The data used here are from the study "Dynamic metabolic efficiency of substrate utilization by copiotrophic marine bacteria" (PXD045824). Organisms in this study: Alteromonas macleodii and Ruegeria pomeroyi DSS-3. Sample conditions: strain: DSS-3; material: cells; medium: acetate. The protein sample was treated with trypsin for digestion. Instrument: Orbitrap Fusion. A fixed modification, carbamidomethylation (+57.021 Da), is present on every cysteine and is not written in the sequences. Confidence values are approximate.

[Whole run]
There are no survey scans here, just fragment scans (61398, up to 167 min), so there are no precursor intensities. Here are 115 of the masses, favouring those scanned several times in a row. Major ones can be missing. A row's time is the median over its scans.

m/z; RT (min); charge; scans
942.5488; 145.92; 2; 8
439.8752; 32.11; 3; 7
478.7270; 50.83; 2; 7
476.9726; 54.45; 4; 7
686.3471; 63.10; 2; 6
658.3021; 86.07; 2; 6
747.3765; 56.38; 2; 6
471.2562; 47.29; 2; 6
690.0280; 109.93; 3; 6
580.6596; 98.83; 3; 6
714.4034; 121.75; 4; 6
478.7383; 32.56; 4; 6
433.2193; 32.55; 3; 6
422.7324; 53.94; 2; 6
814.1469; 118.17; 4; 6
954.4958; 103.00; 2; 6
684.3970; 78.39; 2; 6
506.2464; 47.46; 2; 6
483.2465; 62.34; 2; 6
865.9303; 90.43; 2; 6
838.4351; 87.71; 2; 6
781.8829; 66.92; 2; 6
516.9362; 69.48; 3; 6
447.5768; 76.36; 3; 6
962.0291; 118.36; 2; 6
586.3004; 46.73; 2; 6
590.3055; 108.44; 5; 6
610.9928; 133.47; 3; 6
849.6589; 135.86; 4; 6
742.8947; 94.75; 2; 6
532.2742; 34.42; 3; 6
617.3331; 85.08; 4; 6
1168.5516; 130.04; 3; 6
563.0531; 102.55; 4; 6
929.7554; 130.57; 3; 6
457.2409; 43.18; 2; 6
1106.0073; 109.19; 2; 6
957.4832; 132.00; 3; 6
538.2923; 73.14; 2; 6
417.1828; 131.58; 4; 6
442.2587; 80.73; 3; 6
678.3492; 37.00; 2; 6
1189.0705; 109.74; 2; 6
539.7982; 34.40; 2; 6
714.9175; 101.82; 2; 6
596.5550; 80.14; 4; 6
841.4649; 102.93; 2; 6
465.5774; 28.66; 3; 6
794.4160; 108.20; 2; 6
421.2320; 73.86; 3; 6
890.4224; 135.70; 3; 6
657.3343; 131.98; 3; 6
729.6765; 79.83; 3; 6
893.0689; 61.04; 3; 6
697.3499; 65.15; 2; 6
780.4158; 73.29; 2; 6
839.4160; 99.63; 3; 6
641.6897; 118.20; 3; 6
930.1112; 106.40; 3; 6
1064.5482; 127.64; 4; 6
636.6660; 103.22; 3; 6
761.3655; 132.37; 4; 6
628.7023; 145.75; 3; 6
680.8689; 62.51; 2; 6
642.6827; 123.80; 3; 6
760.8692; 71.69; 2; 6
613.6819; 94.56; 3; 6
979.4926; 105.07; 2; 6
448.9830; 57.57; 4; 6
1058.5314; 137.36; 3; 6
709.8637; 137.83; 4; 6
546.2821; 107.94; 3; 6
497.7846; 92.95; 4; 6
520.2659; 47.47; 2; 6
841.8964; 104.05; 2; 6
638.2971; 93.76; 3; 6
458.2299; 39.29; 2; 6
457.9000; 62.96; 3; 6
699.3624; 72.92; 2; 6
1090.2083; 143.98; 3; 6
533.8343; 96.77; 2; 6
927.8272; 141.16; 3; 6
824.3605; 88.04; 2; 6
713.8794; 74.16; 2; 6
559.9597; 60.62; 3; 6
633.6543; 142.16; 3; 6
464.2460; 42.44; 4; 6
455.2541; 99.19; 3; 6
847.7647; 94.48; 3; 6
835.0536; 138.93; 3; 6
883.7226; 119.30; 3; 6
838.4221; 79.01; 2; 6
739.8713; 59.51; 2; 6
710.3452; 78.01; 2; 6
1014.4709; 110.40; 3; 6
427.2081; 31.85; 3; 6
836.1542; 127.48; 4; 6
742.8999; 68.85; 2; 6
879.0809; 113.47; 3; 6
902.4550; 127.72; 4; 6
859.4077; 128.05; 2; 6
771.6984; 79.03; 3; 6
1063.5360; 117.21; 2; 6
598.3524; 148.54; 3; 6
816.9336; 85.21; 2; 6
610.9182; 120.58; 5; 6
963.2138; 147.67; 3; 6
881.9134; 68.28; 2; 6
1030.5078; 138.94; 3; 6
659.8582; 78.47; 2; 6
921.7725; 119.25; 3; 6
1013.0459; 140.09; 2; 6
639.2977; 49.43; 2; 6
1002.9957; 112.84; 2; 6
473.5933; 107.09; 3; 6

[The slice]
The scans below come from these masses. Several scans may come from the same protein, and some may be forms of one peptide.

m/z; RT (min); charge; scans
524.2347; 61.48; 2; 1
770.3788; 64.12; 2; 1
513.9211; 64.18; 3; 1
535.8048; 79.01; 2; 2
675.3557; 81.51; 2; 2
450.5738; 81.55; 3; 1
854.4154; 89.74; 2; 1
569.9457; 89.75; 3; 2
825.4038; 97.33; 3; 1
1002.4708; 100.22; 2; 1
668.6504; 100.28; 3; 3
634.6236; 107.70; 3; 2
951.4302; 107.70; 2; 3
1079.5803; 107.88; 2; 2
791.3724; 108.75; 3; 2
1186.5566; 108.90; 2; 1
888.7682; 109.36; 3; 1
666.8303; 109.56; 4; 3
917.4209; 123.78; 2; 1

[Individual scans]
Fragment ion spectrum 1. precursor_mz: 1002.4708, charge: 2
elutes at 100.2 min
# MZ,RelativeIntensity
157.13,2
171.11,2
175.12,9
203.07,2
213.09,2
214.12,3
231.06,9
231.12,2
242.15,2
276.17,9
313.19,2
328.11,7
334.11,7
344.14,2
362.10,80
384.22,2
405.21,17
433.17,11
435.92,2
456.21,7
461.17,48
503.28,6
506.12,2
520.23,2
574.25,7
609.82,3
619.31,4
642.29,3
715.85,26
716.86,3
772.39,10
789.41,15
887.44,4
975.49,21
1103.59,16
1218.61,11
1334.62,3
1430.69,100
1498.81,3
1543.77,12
Suggested sequence: DDMVIPDDKWGIVDETR [99%]
Marked peaks: {"int(GI)": 171.11, "y1": 175.12, "a2": 203.07, "int(PD)": 213.09, "b2": 231.06, "int(MV)": 231.12, "y2": 276.17, "int(PDD)": 328.11, "a3": 334.11, "int(VDE)": 344.14, "b3": 362.10, "y3": 405.21, "a4": 433.17, "int(PDDK)": 456.21, "b4": 461.17, "y4": 520.23, "b5": 574.25, "y10++": 609.82, "y5": 619.31, "int(PDDKW)": 642.29, "y12++": 715.85, "y13++": 772.39, "y7": 789.41, "y15++": 887.44, "y8": 975.49, "y9": 1103.59, "y10": 1218.61, "y12": 1430.69, "y13": 1543.77}

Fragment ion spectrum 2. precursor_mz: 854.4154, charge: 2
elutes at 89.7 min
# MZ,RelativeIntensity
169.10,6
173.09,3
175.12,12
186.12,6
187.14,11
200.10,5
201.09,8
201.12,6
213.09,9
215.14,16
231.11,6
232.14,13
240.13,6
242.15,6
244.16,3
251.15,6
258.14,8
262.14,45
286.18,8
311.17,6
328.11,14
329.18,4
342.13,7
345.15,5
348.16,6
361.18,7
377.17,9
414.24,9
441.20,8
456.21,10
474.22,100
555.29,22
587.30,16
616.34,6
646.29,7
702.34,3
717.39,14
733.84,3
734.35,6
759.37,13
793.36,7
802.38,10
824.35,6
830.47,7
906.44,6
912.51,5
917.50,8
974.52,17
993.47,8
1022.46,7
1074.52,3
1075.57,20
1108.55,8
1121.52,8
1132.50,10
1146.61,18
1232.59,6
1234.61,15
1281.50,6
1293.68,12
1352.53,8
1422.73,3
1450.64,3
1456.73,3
Suggested sequence: AGISFGKDDMVIPDDK [99%]
Marked peaks: {"int(GIS-H2O)": 240.13, "b3": 242.15, "int(GIS)": 258.14, "y2": 262.14, "b4-H2O": 311.17, "int(PDD)": 328.11, "b4": 329.18, "y3": 377.17, "int(IPDD)": 441.20, "y4-H2O": 456.21, "y4": 474.22, "y5": 587.30, "y13++": 733.84, "b8-NH3": 759.37, "b10": 1022.46, "b11": 1121.52, "y11": 1232.59, "b12": 1234.61}
Probable co-eluting peptide: TLAEFATGSITTTPAAR/2 at m/z 854.44, with y1 175.12, b2 215.14, b3 286.18, y4 414.24, y6 616.34, y7 717.39, y8 830.47, y9 917.50, y10 974.52, y11 1075.57, y12 1146.61, y13 1293.68

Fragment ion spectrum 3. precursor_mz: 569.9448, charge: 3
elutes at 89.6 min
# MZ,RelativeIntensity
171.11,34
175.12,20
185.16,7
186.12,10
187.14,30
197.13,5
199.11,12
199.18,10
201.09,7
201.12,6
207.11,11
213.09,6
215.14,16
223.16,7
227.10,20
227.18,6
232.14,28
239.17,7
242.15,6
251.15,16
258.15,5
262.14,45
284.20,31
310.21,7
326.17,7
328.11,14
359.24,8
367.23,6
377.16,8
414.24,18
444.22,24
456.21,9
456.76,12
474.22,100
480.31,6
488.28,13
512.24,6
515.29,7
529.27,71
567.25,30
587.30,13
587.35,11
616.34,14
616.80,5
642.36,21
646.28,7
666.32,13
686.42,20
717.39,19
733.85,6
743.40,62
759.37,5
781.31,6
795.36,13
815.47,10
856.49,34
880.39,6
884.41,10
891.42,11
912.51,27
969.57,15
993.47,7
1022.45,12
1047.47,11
Same neutral mass as scan 2, at another charge and at about the same time. The peaks in common include that scan's b3, b10, y2, y3, y4, y5 and y13++.
Suggested sequence: AGISFGKDDMVIPDDK [99%]
Marked peaks: {"b3": 242.15, "int(GIS)": 258.15, "y2": 262.14, "int(VIP)": 310.21, "int(IPD)": 326.17, "int(PDD)": 328.11, "y3": 377.16, "y4-H2O": 456.21, "y4": 474.22, "y5": 587.30, "y11++": 616.80, "y13++": 733.85, "b8-NH3": 759.37, "b9": 891.42, "b10": 1022.45, "y9": 1047.47}
Probable co-eluting peptide: HLSNDVEPEVVEALR/3 at m/z 569.63, with y1 175.12, b2 251.15, y3 359.24, y4 488.28, b5 567.25, y5 587.35, b6 666.32, b7 795.36, y8 912.51

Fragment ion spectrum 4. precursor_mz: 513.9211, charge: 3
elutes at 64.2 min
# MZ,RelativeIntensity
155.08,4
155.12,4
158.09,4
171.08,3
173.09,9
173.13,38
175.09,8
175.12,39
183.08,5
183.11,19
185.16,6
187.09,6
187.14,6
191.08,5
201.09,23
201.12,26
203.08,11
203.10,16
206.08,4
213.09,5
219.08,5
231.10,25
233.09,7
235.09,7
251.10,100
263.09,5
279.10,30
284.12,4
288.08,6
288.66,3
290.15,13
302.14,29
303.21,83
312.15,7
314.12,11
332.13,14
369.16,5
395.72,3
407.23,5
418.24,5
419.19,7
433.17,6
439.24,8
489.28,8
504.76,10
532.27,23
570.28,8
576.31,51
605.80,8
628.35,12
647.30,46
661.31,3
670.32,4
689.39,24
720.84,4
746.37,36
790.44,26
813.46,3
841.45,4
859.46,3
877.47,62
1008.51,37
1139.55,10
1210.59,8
Suggested sequence: VTEAMMSTISADKR [99%]
Marked peaks: {"y1-NH3": 158.09, "int(EA-CO)": 173.09, "a2": 173.13, "int(AM-CO)": 175.09, "y1": 175.12, "int(EA-H2O)": 183.08, "b2-H2O": 183.11, "int(EA)": 201.09, "b2": 201.12, "int(AM)": 203.08, "int(TE-CO)": 203.10, "int(TE-H2O)": 213.09, "int(MS)": 219.08, "int(TE)": 231.10, "int(MM-CO)": 235.09, "int(MM)": 263.09, "int(TEA-H2O)": 284.12, "y5++": 288.66, "int(TEA)": 302.14, "y2": 303.21, "b3-H2O": 312.15, "int(EAM-H2O)": 314.12, "int(EAM)": 332.13, "y7++": 395.72, "y3": 418.24, "int(TEAM)": 433.17, "y8++": 439.24, "y4": 489.28, "y9++": 504.76, "y10++": 570.28, "y5": 576.31, "y11++": 605.80, "y12-H2O++": 661.31, "y12++": 670.32, "y6": 689.39, "y13++": 720.84, "y7": 790.44, "y8-H2O": 859.46, "y8": 877.47, "y9": 1008.51, "y10": 1139.55, "y11": 1210.59}
Probable co-eluting peptide: DYVDIEDR/2 at m/z 512.73, with b2 279.10, y2 290.15, y3 419.19, y4 532.27, y5 647.30, y6 746.37

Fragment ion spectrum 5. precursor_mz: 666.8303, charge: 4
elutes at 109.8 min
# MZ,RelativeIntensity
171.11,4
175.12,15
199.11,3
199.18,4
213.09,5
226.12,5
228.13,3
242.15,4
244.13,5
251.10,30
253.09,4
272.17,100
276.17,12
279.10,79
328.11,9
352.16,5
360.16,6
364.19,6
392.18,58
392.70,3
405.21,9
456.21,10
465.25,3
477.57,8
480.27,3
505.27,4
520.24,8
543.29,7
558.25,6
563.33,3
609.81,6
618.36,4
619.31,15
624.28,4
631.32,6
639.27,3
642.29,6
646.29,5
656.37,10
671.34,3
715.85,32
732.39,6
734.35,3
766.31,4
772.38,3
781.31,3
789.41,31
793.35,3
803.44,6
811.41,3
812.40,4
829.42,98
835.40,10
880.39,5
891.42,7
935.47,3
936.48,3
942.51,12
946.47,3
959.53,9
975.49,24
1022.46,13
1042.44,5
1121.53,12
Against scan 1, the neutral mass is about 660.37 Da heavier. Shared peaks include scan 1's y2, y3, y4, y5, y7, y8, y10++ and y12++. Moved by the same mass: that scan's b2 to 891.42 (b9 here), b3 to 1022.46 (b10 here), b4 to 1121.53 (b11 here).
Suggested sequence: AGISFGKDDMVIPDDKWGIVDETR [99%]
Marked peaks: {"y1": 175.12, "b3": 242.15, "y2": 276.17, "int(PDD)": 328.11, "y3": 405.21, "int(PDDK)": 456.21, "y12+++": 477.57, "y4": 520.24, "y9-H2O++": 543.29, "y10++": 609.81, "y5": 619.31, "int(PDDKW)": 642.29, "y12++": 715.85, "y6": 732.39, "y7": 789.41, "b9": 891.42, "y8": 975.49, "b10": 1022.46, "b11": 1121.53}
Probable co-eluting peptide: DYIIPTPFDPR/2 at m/z 667.34, with y2 272.17, b2 279.10, b3 392.18, b4 505.27, y5 631.32, y7 829.42, y8 942.51

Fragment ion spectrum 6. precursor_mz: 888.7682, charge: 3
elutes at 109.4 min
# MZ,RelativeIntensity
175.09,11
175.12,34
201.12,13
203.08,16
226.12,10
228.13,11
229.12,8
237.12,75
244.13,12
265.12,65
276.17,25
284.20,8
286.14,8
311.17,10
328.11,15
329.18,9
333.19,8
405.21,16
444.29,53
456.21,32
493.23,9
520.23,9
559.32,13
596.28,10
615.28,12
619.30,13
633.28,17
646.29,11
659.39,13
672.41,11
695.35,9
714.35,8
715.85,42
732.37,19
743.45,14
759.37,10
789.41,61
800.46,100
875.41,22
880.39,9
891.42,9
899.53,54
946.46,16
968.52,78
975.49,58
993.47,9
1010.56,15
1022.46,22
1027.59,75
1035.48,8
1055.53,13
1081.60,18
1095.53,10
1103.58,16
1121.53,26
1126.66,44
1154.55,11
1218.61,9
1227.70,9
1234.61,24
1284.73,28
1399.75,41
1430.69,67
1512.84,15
The same neutral mass as scan 5, at another charge and at about the same time. Recurring here: that scan's y1, y2, y3, y4, y5, y7, y8 and y12++.
Suggested sequence: AGISFGKDDMVIPDDKWGIVDETR [99%]
Marked peaks: {"y1": 175.12, "y2": 276.17, "b4-H2O": 311.17, "int(PDD)": 328.11, "b4": 329.18, "y3": 405.21, "int(PDDK)": 456.21, "y4": 520.23, "y5": 619.30, "y12++": 715.85, "b8-NH3": 759.37, "y7": 789.41, "b9": 891.42, "y8": 975.49, "y17-H2O++": 993.47, "b10": 1022.46, "y9": 1103.58, "b11": 1121.53, "y10": 1218.61, "b12": 1234.61, "y12": 1430.69}
Probable co-eluting peptide: TYLDGTVQVGALDGVIR/2 at m/z 888.98, with b2 265.12, y4 444.29, b4 493.23, y5 559.32, y6 672.41, y8 800.46, y9 899.53, y10 1027.59, y11 1126.66, y12 1227.70, y13 1284.73, y14 1399.75, y15 1512.84

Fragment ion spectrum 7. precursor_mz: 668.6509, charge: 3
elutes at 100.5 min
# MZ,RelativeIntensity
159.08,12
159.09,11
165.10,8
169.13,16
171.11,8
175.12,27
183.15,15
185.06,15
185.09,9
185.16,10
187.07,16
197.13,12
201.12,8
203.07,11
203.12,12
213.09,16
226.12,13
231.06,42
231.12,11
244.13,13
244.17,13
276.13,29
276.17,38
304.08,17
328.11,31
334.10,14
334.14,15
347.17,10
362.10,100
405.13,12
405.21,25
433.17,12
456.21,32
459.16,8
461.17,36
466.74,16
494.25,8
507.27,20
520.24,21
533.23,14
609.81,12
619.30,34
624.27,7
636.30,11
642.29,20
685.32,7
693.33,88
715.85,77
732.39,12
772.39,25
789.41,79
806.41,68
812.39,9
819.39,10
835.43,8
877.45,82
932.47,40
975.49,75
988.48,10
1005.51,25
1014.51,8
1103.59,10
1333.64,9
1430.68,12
Same neutral mass as scan 1, in a different charge state and at about the same time. Shared peaks include that scan's y4, y5, y7, y8, y10++, y12, y12++ and y13++.
Suggested sequence: DDMVIPDDKWGIVDETR [99%]
Marked peaks: {"immonium W": 159.09, "int(GI)": 171.11, "y1": 175.12, "int(PD-CO)": 185.09, "a2": 203.07, "int(MV-CO)": 203.12, "int(PD)": 213.09, "b2": 231.06, "int(MV)": 231.12, "int(DK)": 244.13, "y2": 276.17, "int(PDD)": 328.11, "a3": 334.10, "b3": 362.10, "y3": 405.21, "a4": 433.17, "int(PDDK)": 456.21, "b4": 461.17, "y4": 520.24, "y10++": 609.81, "y5": 619.30, "int(PDDKW)": 642.29, "y12++": 715.85, "y6": 732.39, "y13++": 772.39, "y7": 789.41, "y8": 975.49, "y11": 1333.64, "y12": 1430.68}

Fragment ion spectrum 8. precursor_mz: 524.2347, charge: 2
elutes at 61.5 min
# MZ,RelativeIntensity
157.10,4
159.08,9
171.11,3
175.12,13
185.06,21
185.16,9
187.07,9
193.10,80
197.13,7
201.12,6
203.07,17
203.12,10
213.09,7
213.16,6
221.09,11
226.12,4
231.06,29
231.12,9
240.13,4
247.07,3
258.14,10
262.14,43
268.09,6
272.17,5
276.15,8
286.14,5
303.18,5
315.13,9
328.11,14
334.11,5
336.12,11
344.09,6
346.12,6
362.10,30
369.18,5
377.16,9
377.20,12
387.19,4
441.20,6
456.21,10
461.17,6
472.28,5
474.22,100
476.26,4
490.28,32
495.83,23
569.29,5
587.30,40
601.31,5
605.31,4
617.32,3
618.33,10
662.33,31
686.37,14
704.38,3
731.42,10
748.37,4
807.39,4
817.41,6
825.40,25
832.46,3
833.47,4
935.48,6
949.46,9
Relative to scan 3, this peptide measures about 660.36 Da lighter. Shared peaks include that scan's y2, y3, y4 and y5. Moved by the same mass: scan 3's b9 to 231.06 (b2 here), b10 to 362.10 (b3 here).
Suggested sequence: DDMVIPDDK [99%]
Marked peaks: {"a2": 203.07, "b2": 231.06, "y2": 262.14, "int(PDD)": 328.11, "a3": 334.11, "b3-H2O": 344.09, "b3": 362.10, "y3": 377.16, "int(IPDD)": 441.20, "y4-H2O": 456.21, "b4": 461.17, "y4": 474.22, "y5-H2O": 569.29, "y5": 587.30, "y6": 686.37, "y7": 817.41}
Probable co-eluting peptide: GYYGDLTEK/2 at m/z 523.24, with b2 221.09, y2 276.15, y3 377.20, y5 605.31, y6 662.33, y7 825.40

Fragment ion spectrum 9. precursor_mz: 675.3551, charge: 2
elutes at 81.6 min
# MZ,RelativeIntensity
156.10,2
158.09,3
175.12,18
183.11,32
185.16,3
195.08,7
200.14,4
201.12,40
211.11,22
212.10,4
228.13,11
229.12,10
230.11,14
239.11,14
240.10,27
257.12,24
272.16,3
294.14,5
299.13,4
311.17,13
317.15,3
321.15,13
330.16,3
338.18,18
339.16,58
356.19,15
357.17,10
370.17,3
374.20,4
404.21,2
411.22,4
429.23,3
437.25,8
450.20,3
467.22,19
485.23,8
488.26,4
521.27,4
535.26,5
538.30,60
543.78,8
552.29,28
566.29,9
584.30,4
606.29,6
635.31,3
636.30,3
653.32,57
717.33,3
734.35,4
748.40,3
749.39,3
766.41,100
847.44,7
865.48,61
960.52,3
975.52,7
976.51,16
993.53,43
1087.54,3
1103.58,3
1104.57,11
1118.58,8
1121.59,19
Suggested sequence: EVQQVIDTVYR [99%]
Marked peaks: {"y1-NH3": 158.09, "y1": 175.12, "int(VQ-CO)": 200.14, "a2": 201.12, "b2-H2O": 211.11, "int(VQ)": 228.13, "b2": 229.12, "int(QQ)": 257.12, "y2-NH3": 321.15, "int(IDT)": 330.16, "y2": 338.18, "b3-H2O": 339.16, "int(VQQ)": 356.19, "b3": 357.17, "int(VIDT)": 429.23, "y3": 437.25, "b4-H2O": 467.22, "b4": 485.23, "y8-H2O++": 488.26, "y4-NH3": 521.27, "y4": 538.30, "y9-H2O++": 552.29, "b5-H2O": 566.29, "b5": 584.30, "y5-H2O": 635.31, "y5-NH3": 636.30, "y5": 653.32, "y6-H2O": 748.40, "y6-NH3": 749.39, "y6": 766.41, "y7": 865.48, "y8-H2O": 975.52, "y8-NH3": 976.51, "y8": 993.53, "y9-H2O": 1103.58, "y9-NH3": 1104.57, "y9": 1121.59}
Probable co-eluting peptide: TQSALLQAMQEK/2 at m/z 674.35, with b2 230.11, b3 317.15, y3 404.21, y4 535.26, y5 606.29, y6 734.35, y7 847.44, y8 960.52, y10 1118.58

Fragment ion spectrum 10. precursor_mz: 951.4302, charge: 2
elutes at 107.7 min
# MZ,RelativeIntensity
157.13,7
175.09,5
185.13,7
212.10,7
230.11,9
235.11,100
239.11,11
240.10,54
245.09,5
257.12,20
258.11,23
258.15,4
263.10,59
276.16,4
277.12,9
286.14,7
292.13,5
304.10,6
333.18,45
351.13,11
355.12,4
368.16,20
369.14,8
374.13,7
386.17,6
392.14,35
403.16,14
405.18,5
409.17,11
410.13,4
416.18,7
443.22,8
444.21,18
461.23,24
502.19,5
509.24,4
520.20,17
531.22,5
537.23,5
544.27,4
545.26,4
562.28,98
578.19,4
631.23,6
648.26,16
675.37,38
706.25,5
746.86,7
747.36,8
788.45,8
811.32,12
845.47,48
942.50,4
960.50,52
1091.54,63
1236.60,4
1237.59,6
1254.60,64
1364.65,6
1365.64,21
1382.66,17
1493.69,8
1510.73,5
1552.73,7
Suggested sequence: DFEQQYMDGLITQGEK [99%]
Marked peaks: {"int(TQ-H2O)": 212.10, "int(TQ)": 230.11, "a2": 235.11, "int(EQ-H2O)": 240.10, "b2-H2O": 245.09, "int(QQ)": 257.12, "int(EQ)": 258.11, "b2": 263.10, "y2": 276.16, "int(FE)": 277.12, "int(DGL)": 286.14, "int(QY)": 292.13, "int(MDG)": 304.10, "y3": 333.18, "b3-H2O": 374.13, "b3": 392.14, "int(FEQ)": 405.18, "int(TQGE)": 416.18, "y4-H2O": 443.22, "y4-NH3": 444.21, "y4": 461.23, "b4-H2O": 502.19, "b4": 520.20, "y5-H2O": 544.27, "y5": 562.28, "b5-NH3": 631.23, "b5": 648.26, "y6": 675.37, "y13-H2O++": 746.86, "y13-H2O++ 13C": 747.36, "y7": 788.45, "b6": 811.32, "y8": 845.47, "y9": 960.50, "y10": 1091.54, "y11-H2O": 1236.60, "y11": 1254.60, "y12-H2O": 1364.65, "y12-NH3": 1365.64, "y12": 1382.66, "y13-NH3": 1493.69, "y13": 1510.73}

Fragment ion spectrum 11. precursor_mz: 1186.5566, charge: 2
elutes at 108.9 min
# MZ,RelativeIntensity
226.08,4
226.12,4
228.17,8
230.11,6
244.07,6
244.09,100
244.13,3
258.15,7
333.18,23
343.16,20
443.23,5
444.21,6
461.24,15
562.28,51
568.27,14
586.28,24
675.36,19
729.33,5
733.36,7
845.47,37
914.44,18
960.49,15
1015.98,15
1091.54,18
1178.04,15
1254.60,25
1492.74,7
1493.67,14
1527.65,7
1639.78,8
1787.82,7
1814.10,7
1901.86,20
Relative to scan 10, the neutral mass is about 470.25 Da heavier. Recurring here: that scan's y3, y4, y5, y6, y8, y9, y10 and y11. Moved by the same mass: scan 10's b2 to 733.36 (b6 here).
Suggested sequence: DQVKDFEQQYMDGLITQGEK [99%]
Marked peaks: {"b2-H2O": 226.08, "int(VK)": 228.17, "int(TQ)": 230.11, "b2": 244.09, "int(KD)": 244.13, "y2-H2O": 258.15, "y3": 333.18, "b3": 343.16, "y4-H2O": 443.23, "y4-NH3": 444.21, "y4": 461.24, "y5": 562.28, "b5-H2O": 568.27, "b5": 586.28, "y6": 675.36, "b6": 733.36, "y8": 845.47, "y9": 960.49, "y10": 1091.54, "precursor-NH3++": 1178.04, "y11": 1254.60, "b12": 1527.65, "y16": 1901.86}

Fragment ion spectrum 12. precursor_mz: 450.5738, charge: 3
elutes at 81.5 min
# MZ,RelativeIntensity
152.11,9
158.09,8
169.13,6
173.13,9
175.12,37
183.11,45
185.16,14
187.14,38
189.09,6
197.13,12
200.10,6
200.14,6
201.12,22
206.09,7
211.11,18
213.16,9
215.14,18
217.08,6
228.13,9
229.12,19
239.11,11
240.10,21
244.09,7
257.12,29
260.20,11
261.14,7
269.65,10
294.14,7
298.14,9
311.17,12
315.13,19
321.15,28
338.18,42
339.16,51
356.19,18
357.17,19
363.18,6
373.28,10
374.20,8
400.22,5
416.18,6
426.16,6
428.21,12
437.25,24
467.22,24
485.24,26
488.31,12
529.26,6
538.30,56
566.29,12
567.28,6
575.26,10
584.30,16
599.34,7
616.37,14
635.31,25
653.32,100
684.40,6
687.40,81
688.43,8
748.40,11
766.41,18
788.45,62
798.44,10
Same neutral mass as scan 9, at another charge and at about the same time. Recurring here: that scan's b4, b5, y1, y2, y3, y4, y5 and y6.
Suggested sequence: EVQQVIDTVYR [99%]
Marked peaks: {"y1-NH3": 158.09, "y1": 175.12, "int(VI-CO)": 185.16, "int(DT-CO)": 189.09, "int(VQ-CO)": 200.14, "a2": 201.12, "b2-H2O": 211.11, "int(VI)": 213.16, "int(DT)": 217.08, "int(VQ)": 228.13, "b2": 229.12, "int(QQ)": 257.12, "y4-NH3++": 261.14, "y4++": 269.65, "y2-NH3": 321.15, "y2": 338.18, "b3-H2O": 339.16, "int(VQQ)": 356.19, "b3": 357.17, "y3": 437.25, "b4-H2O": 467.22, "b4": 485.24, "y4": 538.30, "b5-H2O": 566.29, "b5": 584.30, "y5-H2O": 635.31, "y5": 653.32, "y6-H2O": 748.40, "y6": 766.41}
Probable co-eluting peptide: LTAQDLLK/2 at m/z 451.27, with b2 215.14, y2 260.20, y3 373.28, y4 488.31, b5 529.26, y5 616.37, y6 687.40, y7 788.45

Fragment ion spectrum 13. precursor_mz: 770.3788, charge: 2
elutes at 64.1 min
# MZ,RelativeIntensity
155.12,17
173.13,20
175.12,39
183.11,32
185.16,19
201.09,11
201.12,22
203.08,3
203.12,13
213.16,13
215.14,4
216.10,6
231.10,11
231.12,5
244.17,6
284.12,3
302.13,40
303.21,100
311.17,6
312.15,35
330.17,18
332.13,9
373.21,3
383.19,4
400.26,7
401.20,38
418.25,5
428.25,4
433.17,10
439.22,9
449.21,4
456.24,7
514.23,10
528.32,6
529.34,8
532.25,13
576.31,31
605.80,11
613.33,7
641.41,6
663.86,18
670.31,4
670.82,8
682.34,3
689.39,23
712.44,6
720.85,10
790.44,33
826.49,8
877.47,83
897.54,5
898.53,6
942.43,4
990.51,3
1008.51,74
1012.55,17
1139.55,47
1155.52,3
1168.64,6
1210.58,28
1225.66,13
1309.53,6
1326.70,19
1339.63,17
Same neutral mass as scan 4, at another charge and at about the same time. The peaks in common include scan 4's y6, y7, y8, y9, y10, y11, y11++ and y12++.
Suggested sequence: VTEAMMSTISADKR [99%]
Marked peaks: {"a2": 173.13, "y1": 175.12, "b2-H2O": 183.11, "int(EA)": 201.09, "b2": 201.12, "int(AM)": 203.08, "int(TI)": 215.14, "int(TE)": 231.10, "int(TEA-H2O)": 284.12, "int(TEA)": 302.13, "y2": 303.21, "b3-H2O": 312.15, "b3": 330.17, "int(EAM)": 332.13, "a4": 373.21, "b4-H2O": 383.19, "b4": 401.20, "int(TEAM)": 433.17, "b5-H2O": 514.23, "b5": 532.25, "y5": 576.31, "y11++": 605.80, "y12++": 670.31, "y6": 689.39, "y7": 790.44, "y8": 877.47, "y9-H2O": 990.51, "y9": 1008.51, "y10": 1139.55, "y11": 1210.58, "y12": 1339.63}
Probable co-eluting peptide: VLTGGVDANALQRPK/2 at m/z 769.93, with b2 213.16, y2 244.17, b5 428.25, y4 528.32, y5 641.41, y6 712.44, y7 826.49, y9 1012.55, y11 1168.64, y12 1225.66, y13 1326.70

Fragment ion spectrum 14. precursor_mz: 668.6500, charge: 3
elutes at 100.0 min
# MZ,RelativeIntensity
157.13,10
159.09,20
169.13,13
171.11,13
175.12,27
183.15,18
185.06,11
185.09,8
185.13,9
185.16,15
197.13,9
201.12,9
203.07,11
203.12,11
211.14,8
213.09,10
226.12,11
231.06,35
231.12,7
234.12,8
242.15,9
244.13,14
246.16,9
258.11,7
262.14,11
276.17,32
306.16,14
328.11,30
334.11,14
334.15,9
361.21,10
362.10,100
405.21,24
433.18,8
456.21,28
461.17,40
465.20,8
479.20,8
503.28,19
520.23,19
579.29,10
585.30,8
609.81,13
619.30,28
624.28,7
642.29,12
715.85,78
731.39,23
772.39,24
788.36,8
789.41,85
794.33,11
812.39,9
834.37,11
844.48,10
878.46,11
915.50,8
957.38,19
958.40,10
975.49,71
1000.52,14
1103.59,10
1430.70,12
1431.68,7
The same neutral mass as scan 1, at another charge and at about the same time. The peaks in common include that scan's y5, y7, y8, y9, y10++, y12, y12++ and y13++.
Suggested sequence: DDMVIPDDKWGIVDETR [99%]
Marked peaks: {"immonium W": 159.09, "int(GI)": 171.11, "y1": 175.12, "int(IP-CO)": 183.15, "int(PD-CO)": 185.09, "a2": 203.07, "int(MV-CO)": 203.12, "int(IP)": 211.14, "int(PD)": 213.09, "b2": 231.06, "int(MV)": 231.12, "int(DK)": 244.13, "y2": 276.17, "int(PDD)": 328.11, "a3": 334.11, "b3": 362.10, "y3": 405.21, "a4": 433.18, "int(PDDK)": 456.21, "b4": 461.17, "y4": 520.23, "y10++": 609.81, "y5": 619.30, "int(PDDKW)": 642.29, "y12++": 715.85, "y13++": 772.39, "y7": 789.41, "y8": 975.49, "y9": 1103.59, "y12": 1430.70}

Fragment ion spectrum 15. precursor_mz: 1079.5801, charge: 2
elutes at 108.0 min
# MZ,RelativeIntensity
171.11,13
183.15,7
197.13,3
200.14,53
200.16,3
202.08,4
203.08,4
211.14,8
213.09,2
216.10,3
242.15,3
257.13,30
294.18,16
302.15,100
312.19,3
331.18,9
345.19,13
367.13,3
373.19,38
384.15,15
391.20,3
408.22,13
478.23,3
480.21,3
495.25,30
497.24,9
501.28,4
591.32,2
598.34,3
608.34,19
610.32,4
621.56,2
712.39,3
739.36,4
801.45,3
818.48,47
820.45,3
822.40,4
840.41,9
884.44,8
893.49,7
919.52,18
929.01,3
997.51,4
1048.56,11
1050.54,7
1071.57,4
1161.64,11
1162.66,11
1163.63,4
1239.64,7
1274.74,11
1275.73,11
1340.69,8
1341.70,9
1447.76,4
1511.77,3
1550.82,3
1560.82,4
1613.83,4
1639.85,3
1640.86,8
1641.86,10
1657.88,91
Suggested sequence: GLMAKPNGDIIETPIISNFK [99%]
Marked peaks: {"b2": 171.11, "int(PI-CO)": 183.15, "int(AK)": 200.14, "int(SN)": 202.08, "int(MA)": 203.08, "int(PI)": 211.14, "y2": 294.18, "b3": 302.15, "int(TPI)": 312.19, "int(MAK)": 331.18, "a4": 345.19, "b4": 373.19, "int(PNGD)": 384.15, "y3-NH3": 391.20, "y3": 408.22, "y4-NH3": 478.23, "y4": 495.25, "b5": 501.28, "y5-NH3": 591.32, "b6": 598.34, "y5": 608.34, "int(PNGDII)": 610.32, "b7": 712.39, "y7-NH3": 801.45, "y7": 818.48, "b9": 884.44, "y16++": 893.49, "y8": 919.52, "y17++": 929.01, "b10": 997.51, "y9": 1048.56, "y10": 1161.64, "y10 13C": 1162.66, "b12": 1239.64, "y11": 1274.74, "y11 13C": 1275.73, "b13": 1340.69, "b13 13C": 1341.70, "b15": 1550.82, "y14": 1560.82, "y15-H2O": 1639.85, "y15-NH3": 1640.86, "y15-NH3 13C": 1641.86, "y15": 1657.88}

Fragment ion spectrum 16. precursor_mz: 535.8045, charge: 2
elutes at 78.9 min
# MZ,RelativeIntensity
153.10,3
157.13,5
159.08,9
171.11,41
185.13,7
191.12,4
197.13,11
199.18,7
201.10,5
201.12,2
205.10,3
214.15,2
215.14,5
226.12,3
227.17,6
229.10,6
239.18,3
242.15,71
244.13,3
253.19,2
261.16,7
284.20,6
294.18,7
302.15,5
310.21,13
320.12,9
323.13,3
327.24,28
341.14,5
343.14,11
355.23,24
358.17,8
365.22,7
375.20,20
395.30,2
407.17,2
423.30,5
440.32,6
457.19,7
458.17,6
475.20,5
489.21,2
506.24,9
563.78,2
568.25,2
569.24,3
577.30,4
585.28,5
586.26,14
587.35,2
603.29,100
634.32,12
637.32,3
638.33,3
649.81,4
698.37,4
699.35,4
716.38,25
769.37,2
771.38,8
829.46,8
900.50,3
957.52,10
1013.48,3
Suggested sequence: LGALLPMNNK [99%]
Marked peaks: {"b2-H2O": 153.10, "int(AL-CO)": 157.13, "b2": 171.11, "int(AL)": 185.13, "int(LL-CO)": 199.18, "int(PM-CO)": 201.10, "a3": 214.15, "int(LL)": 227.17, "int(PM)": 229.10, "b3": 242.15, "y2-NH3": 244.13, "y2": 261.16, "y5++": 302.15, "a4": 327.24, "int(PMN)": 343.14, "b4": 355.23, "y3-NH3": 358.17, "y3": 375.20, "int(PMNN)": 457.19, "y4-NH3": 489.21, "y4": 506.24, "y5-NH3": 586.26, "y5": 603.29, "y6-NH3": 699.35, "y6": 716.38, "y7": 829.46, "y8": 900.50, "y9": 957.52}
Probable co-eluting peptide: SAFGDLNQHGPDAFK/3 at m/z 535.25, with b2 159.08, y2 294.18, y3 365.22, y5 577.30, y6 634.32, y7 771.38, y9 1013.48

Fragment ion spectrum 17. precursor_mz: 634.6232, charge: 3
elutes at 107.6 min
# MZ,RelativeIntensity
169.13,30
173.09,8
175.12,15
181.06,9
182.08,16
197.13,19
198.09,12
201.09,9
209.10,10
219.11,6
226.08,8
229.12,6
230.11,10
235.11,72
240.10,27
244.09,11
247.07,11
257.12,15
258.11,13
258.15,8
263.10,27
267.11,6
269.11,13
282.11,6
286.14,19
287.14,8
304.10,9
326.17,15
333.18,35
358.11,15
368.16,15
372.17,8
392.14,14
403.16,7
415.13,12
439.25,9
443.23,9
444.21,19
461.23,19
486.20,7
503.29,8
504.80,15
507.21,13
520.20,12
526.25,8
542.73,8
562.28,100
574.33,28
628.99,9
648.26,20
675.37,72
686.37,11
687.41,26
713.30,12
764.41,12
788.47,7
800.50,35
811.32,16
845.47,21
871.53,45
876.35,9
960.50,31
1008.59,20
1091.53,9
Same neutral mass as scan 10, in a different charge state and at about the same time. Shared peaks include that scan's b6, y3, y4, y5, y6, y8, y9 and y10.
Suggested sequence: DFEQQYMDGLITQGEK [99%]
Marked peaks: {"int(TQ)": 230.11, "a2": 235.11, "int(EQ-H2O)": 240.10, "int(MD)": 247.07, "int(QQ)": 257.12, "int(EQ)": 258.11, "y2-H2O": 258.15, "b2": 263.10, "int(DGL)": 286.14, "int(TQG)": 287.14, "int(MDG)": 304.10, "y3": 333.18, "b3": 392.14, "y4-H2O": 443.23, "y4-NH3": 444.21, "y4": 461.23, "b4": 520.20, "y5": 562.28, "b5": 648.26, "y6": 675.37, "b6": 811.32, "y8": 845.47, "y9": 960.50, "y10": 1091.53}

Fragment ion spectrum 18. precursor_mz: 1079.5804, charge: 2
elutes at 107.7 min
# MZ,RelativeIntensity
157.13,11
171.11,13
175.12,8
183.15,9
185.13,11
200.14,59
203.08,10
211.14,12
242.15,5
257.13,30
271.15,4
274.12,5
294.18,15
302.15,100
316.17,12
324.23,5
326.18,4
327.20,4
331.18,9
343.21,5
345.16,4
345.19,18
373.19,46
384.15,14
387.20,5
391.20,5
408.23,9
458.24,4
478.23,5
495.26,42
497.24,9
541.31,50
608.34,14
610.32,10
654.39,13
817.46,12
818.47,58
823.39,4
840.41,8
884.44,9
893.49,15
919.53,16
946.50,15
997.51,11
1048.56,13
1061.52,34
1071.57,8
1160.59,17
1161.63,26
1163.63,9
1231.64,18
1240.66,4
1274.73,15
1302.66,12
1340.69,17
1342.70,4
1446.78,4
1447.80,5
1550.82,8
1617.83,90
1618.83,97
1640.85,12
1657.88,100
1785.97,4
The same precursor as scan 15 and at about the same time. Shared peaks include scan 15's y4, y5, y7, y8, y9, y11, y15 and y16++.
Suggested sequence: GLMAKPNGDIIETPIISNFK [99%]
Marked peaks: {"b2": 171.11, "int(PI-CO)": 183.15, "int(AK)": 200.14, "int(MA)": 203.08, "int(PI)": 211.14, "y2": 294.18, "b3": 302.15, "int(LMA)": 316.17, "int(PII)": 324.23, "int(MAK)": 331.18, "a4": 345.19, "b4": 373.19, "int(PNGD)": 384.15, "y3-NH3": 391.20, "y3": 408.23, "y4-NH3": 478.23, "y4": 495.26, "int(PNGDI)": 497.24, "y5": 608.34, "int(PNGDII)": 610.32, "y7": 818.47, "y16++": 893.49, "y8": 919.53, "b10": 997.51, "y9": 1048.56, "y11": 1274.73, "b13": 1340.69, "y13": 1446.78, "b15": 1550.82, "y15-NH3": 1640.85, "y15": 1657.88, "y16": 1785.97}

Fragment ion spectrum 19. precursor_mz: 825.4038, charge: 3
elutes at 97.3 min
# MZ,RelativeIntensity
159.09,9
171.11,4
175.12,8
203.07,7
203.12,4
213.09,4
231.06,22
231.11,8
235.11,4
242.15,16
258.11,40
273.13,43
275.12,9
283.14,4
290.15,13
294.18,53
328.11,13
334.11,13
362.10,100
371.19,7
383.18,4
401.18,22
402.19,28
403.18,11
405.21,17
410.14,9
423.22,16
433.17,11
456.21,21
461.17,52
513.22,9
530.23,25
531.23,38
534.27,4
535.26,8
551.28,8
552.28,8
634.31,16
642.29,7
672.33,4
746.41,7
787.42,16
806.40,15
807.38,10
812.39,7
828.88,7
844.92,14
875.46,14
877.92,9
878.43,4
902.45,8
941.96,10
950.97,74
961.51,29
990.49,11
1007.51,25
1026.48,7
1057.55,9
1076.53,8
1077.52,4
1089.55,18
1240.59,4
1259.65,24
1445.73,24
Against scan 7, the neutral mass is about 470.26 Da heavier. Recurring here: that scan's b2, b3 and b4. Shifted by that mass: that scan's y2 to 746.41 (y6 here), y3 to 875.46 (y7 here), y4 to 990.49 (y8 here), y5 to 1089.55 (y9 here), y7 to 1259.65 (y11 here).
Suggested sequence: DDMVIPDDKWGIVDETRDQVK [99%]
Marked peaks: {"immonium W": 159.09, "int(GI)": 171.11, "a2": 203.07, "int(MV-CO)": 203.12, "int(PD)": 213.09, "b2": 231.06, "int(MV)": 231.11, "int(PDD)": 328.11, "a3": 334.11, "b3": 362.10, "a4": 433.17, "int(PDDK)": 456.21, "b4": 461.17, "int(PDDKW)": 642.29, "y6": 746.41, "y13++": 787.42, "y14++": 844.92, "y7": 875.46, "y15++": 902.45, "y16-H2O++": 941.96, "y16++": 950.97, "y8": 990.49, "y17++": 1007.51, "y9": 1089.55, "y11": 1259.65, "y12": 1445.73}

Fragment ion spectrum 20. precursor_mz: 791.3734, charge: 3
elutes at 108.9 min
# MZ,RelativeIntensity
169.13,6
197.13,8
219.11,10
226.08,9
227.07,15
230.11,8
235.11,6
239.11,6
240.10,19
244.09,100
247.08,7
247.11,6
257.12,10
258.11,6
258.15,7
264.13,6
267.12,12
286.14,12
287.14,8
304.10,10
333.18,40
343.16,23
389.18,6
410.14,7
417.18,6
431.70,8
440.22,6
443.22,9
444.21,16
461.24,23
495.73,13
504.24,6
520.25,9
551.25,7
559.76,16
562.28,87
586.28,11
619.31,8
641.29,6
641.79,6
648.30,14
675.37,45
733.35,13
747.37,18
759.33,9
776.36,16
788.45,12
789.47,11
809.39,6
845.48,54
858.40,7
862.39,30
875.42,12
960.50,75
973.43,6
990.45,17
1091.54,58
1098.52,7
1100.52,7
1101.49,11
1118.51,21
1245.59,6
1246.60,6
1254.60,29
Same neutral mass as scan 11, in a different charge state and at about the same time. Recurring here: scan 11's y3, y4, y5, y6, y8, y9, y10 and y11.
Suggested sequence: DQVKDFEQQYMDGLITQGEK [99%]
Marked peaks: {"b2-H2O": 226.08, "b2-NH3": 227.07, "int(TQ)": 230.11, "int(EQ-H2O)": 240.10, "b2": 244.09, "int(MD)": 247.08, "int(QQ)": 257.12, "int(EQ)": 258.11, "y2-H2O": 258.15, "int(DGL)": 286.14, "int(TQG)": 287.14, "int(MDG)": 304.10, "y3": 333.18, "b3": 343.16, "int(YMD)": 410.14, "b7++": 431.70, "y4-H2O": 443.22, "y4-NH3": 444.21, "y4": 461.24, "b8++": 495.73, "b9-NH3++": 551.25, "b9++": 559.76, "y5": 562.28, "b5": 586.28, "b10++": 641.29, "b10++ 13C": 641.79, "y6": 675.37, "b6": 733.35, "y7": 788.45, "y8": 845.48, "b7": 862.39, "y9": 960.50, "b8-NH3": 973.43, "b8": 990.45, "y10": 1091.54, "b9-NH3": 1101.49, "b9": 1118.51, "y11": 1254.60}

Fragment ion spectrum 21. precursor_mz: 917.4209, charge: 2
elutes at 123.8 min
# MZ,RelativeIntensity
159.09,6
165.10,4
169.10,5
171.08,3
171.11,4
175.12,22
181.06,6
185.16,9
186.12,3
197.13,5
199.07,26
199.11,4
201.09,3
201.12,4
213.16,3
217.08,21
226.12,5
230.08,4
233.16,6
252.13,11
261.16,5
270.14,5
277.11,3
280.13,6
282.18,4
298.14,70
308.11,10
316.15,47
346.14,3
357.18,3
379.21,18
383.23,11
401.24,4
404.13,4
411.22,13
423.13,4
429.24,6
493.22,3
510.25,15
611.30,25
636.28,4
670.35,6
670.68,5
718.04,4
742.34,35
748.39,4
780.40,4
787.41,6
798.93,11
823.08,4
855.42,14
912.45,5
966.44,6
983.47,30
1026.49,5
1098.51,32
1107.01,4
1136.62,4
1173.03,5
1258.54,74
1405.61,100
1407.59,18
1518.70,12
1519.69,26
Suggested sequence: ESVIFCDQIMTMGFR [99%]
Marked peaks: {"y1": 175.12, "int(VI-CO)": 185.16, "b2-H2O": 199.07, "int(VI)": 213.16, "b2": 217.08, "int(IF-CO)": 233.16, "int(IF)": 261.16, "b3-H2O": 298.14, "int(FC)": 308.11, "b3": 316.15, "int(DQI)": 357.18, "y3": 379.21, "int(CDQ)": 404.13, "b4-H2O": 411.22, "int(FCD)": 423.13, "b4": 429.24, "y4-NH3": 493.22, "y4": 510.25, "y5": 611.30, "y6": 742.34, "y7": 855.42, "y8": 983.47, "y9": 1098.51, "y10": 1258.54, "y11": 1405.61, "y12": 1518.70}

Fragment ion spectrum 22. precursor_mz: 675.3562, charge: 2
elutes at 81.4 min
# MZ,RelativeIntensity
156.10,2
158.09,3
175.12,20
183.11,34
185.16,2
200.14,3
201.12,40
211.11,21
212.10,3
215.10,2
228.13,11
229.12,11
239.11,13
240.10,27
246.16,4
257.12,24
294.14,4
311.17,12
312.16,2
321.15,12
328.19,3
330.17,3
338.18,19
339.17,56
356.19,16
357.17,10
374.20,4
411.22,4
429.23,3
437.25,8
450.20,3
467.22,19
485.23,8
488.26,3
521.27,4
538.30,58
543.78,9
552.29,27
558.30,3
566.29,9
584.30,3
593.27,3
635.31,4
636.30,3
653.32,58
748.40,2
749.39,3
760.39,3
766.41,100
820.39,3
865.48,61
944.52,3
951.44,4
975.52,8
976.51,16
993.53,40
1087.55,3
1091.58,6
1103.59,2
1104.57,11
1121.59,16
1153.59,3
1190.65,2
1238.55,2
The same neutral mass as scan 12, at another charge and at about the same time. Recurring here: scan 12's b4, b5, y1, y2, y3, y4, y5 and y6.
Suggested sequence: EVQQVIDTVYR [99%]
Marked peaks: {"y1-NH3": 158.09, "y1": 175.12, "int(VQ-CO)": 200.14, "a2": 201.12, "b2-H2O": 211.11, "int(VQ)": 228.13, "b2": 229.12, "int(QQ)": 257.12, "int(IDT-H2O)": 312.16, "y2-NH3": 321.15, "int(VID)": 328.19, "int(IDT)": 330.17, "y2": 338.18, "b3-H2O": 339.17, "int(VQQ)": 356.19, "b3": 357.17, "int(VIDT)": 429.23, "y3": 437.25, "b4-H2O": 467.22, "b4": 485.23, "y8-H2O++": 488.26, "y4-NH3": 521.27, "y4": 538.30, "y9-H2O++": 552.29, "b5-H2O": 566.29, "b5": 584.30, "y5-H2O": 635.31, "y5-NH3": 636.30, "y5": 653.32, "y6-H2O": 748.40, "y6-NH3": 749.39, "y6": 766.41, "y7": 865.48, "y8-H2O": 975.52, "y8-NH3": 976.51, "y8": 993.53, "y9-H2O": 1103.59, "y9-NH3": 1104.57, "y9": 1121.59}
Probable co-eluting peptide: VSDGGVAGGHVFALTTGASAPR/3 at m/z 676.34, with y6 558.30, y8 760.39, y10 944.52, y11 1091.58, y12 1190.65

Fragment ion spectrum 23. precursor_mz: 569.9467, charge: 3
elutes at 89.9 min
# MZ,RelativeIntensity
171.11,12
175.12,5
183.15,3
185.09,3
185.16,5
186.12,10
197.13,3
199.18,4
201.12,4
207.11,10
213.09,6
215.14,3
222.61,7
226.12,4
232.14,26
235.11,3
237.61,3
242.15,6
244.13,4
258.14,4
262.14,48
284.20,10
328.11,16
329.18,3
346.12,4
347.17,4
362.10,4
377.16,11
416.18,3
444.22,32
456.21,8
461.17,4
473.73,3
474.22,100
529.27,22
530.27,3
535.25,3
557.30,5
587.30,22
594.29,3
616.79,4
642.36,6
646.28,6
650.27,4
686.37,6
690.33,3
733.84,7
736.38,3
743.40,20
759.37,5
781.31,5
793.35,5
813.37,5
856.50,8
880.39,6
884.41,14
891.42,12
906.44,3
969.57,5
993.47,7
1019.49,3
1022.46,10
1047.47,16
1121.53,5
Same neutral mass as scan 2, in a different charge state and at about the same time. The peaks in common include scan 2's b4, b10, b11, y2, y3, y4, y5 and y13++.
Suggested sequence: AGISFGKDDMVIPDDK [99%]
Marked peaks: {"int(GI)": 171.11, "int(PD-CO)": 185.09, "int(GK)": 186.12, "int(IS)": 201.12, "int(SF-CO)": 207.11, "int(PD)": 213.09, "int(SF)": 235.11, "y4++": 237.61, "b3": 242.15, "y2-H2O": 244.13, "int(GIS)": 258.14, "y2": 262.14, "int(PDD)": 328.11, "b4": 329.18, "int(DDM)": 362.10, "y3": 377.16, "int(GKDD)": 416.18, "y4-H2O": 456.21, "int(DDMV)": 461.17, "y4": 474.22, "y5": 587.30, "y11++": 616.79, "y6": 686.37, "y12++": 690.33, "y13++": 733.84, "b8-NH3": 759.37, "b9": 891.42, "b10": 1022.46, "y9": 1047.47, "b11": 1121.53}

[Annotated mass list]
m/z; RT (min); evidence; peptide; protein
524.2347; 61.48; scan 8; DDMVIPDDK; rpoC
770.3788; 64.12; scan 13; VTEAMMSTISADKR; rpoC
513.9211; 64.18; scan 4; VTEAMMSTISADKR; rpoC
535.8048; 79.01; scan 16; LGALLPMNNK; rpoC
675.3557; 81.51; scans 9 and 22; EVQQVIDTVYR; rpoC
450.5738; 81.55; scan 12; EVQQVIDTVYR; rpoC
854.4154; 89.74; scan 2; AGISFGKDDMVIPDDK; rpoC
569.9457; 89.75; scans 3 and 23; AGISFGKDDMVIPDDK; rpoC
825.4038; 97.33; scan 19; DDMVIPDDKWGIVDETRDQVK; rpoC
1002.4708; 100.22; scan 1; DDMVIPDDKWGIVDETR; rpoC
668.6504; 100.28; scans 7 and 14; DDMVIPDDKWGIVDETR; rpoC
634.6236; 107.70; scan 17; DFEQQYMDGLITQGEK; rpoC
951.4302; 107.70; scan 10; DFEQQYMDGLITQGEK; rpoC
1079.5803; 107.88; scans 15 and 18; GLMAKPNGDIIETPIISNFK; rpoC
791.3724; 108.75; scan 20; DQVKDFEQQYMDGLITQGEK; rpoC
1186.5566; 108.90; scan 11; DQVKDFEQQYMDGLITQGEK; rpoC
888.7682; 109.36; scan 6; AGISFGKDDMVIPDDKWGIVDETR; rpoC
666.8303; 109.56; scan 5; AGISFGKDDMVIPDDKWGIVDETR; rpoC
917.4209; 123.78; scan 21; ESVIFCDQIMTMGFR; rpoC

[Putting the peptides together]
- Scans 1, 2, 3, 4, 5, 6, 7, 8, 9, 10, 11, 12, 13, 14, 15, 16, 17, 18, 19, 20, 21, 22 and 23: 12 peptides of DNA-directed RNA polymerase subunit beta' (rpoC, Q5LMQ6). These scans cover residues 578-587, 601-611, 617-631, 636-679, 694-707 and 742-761 of its 1413 residues.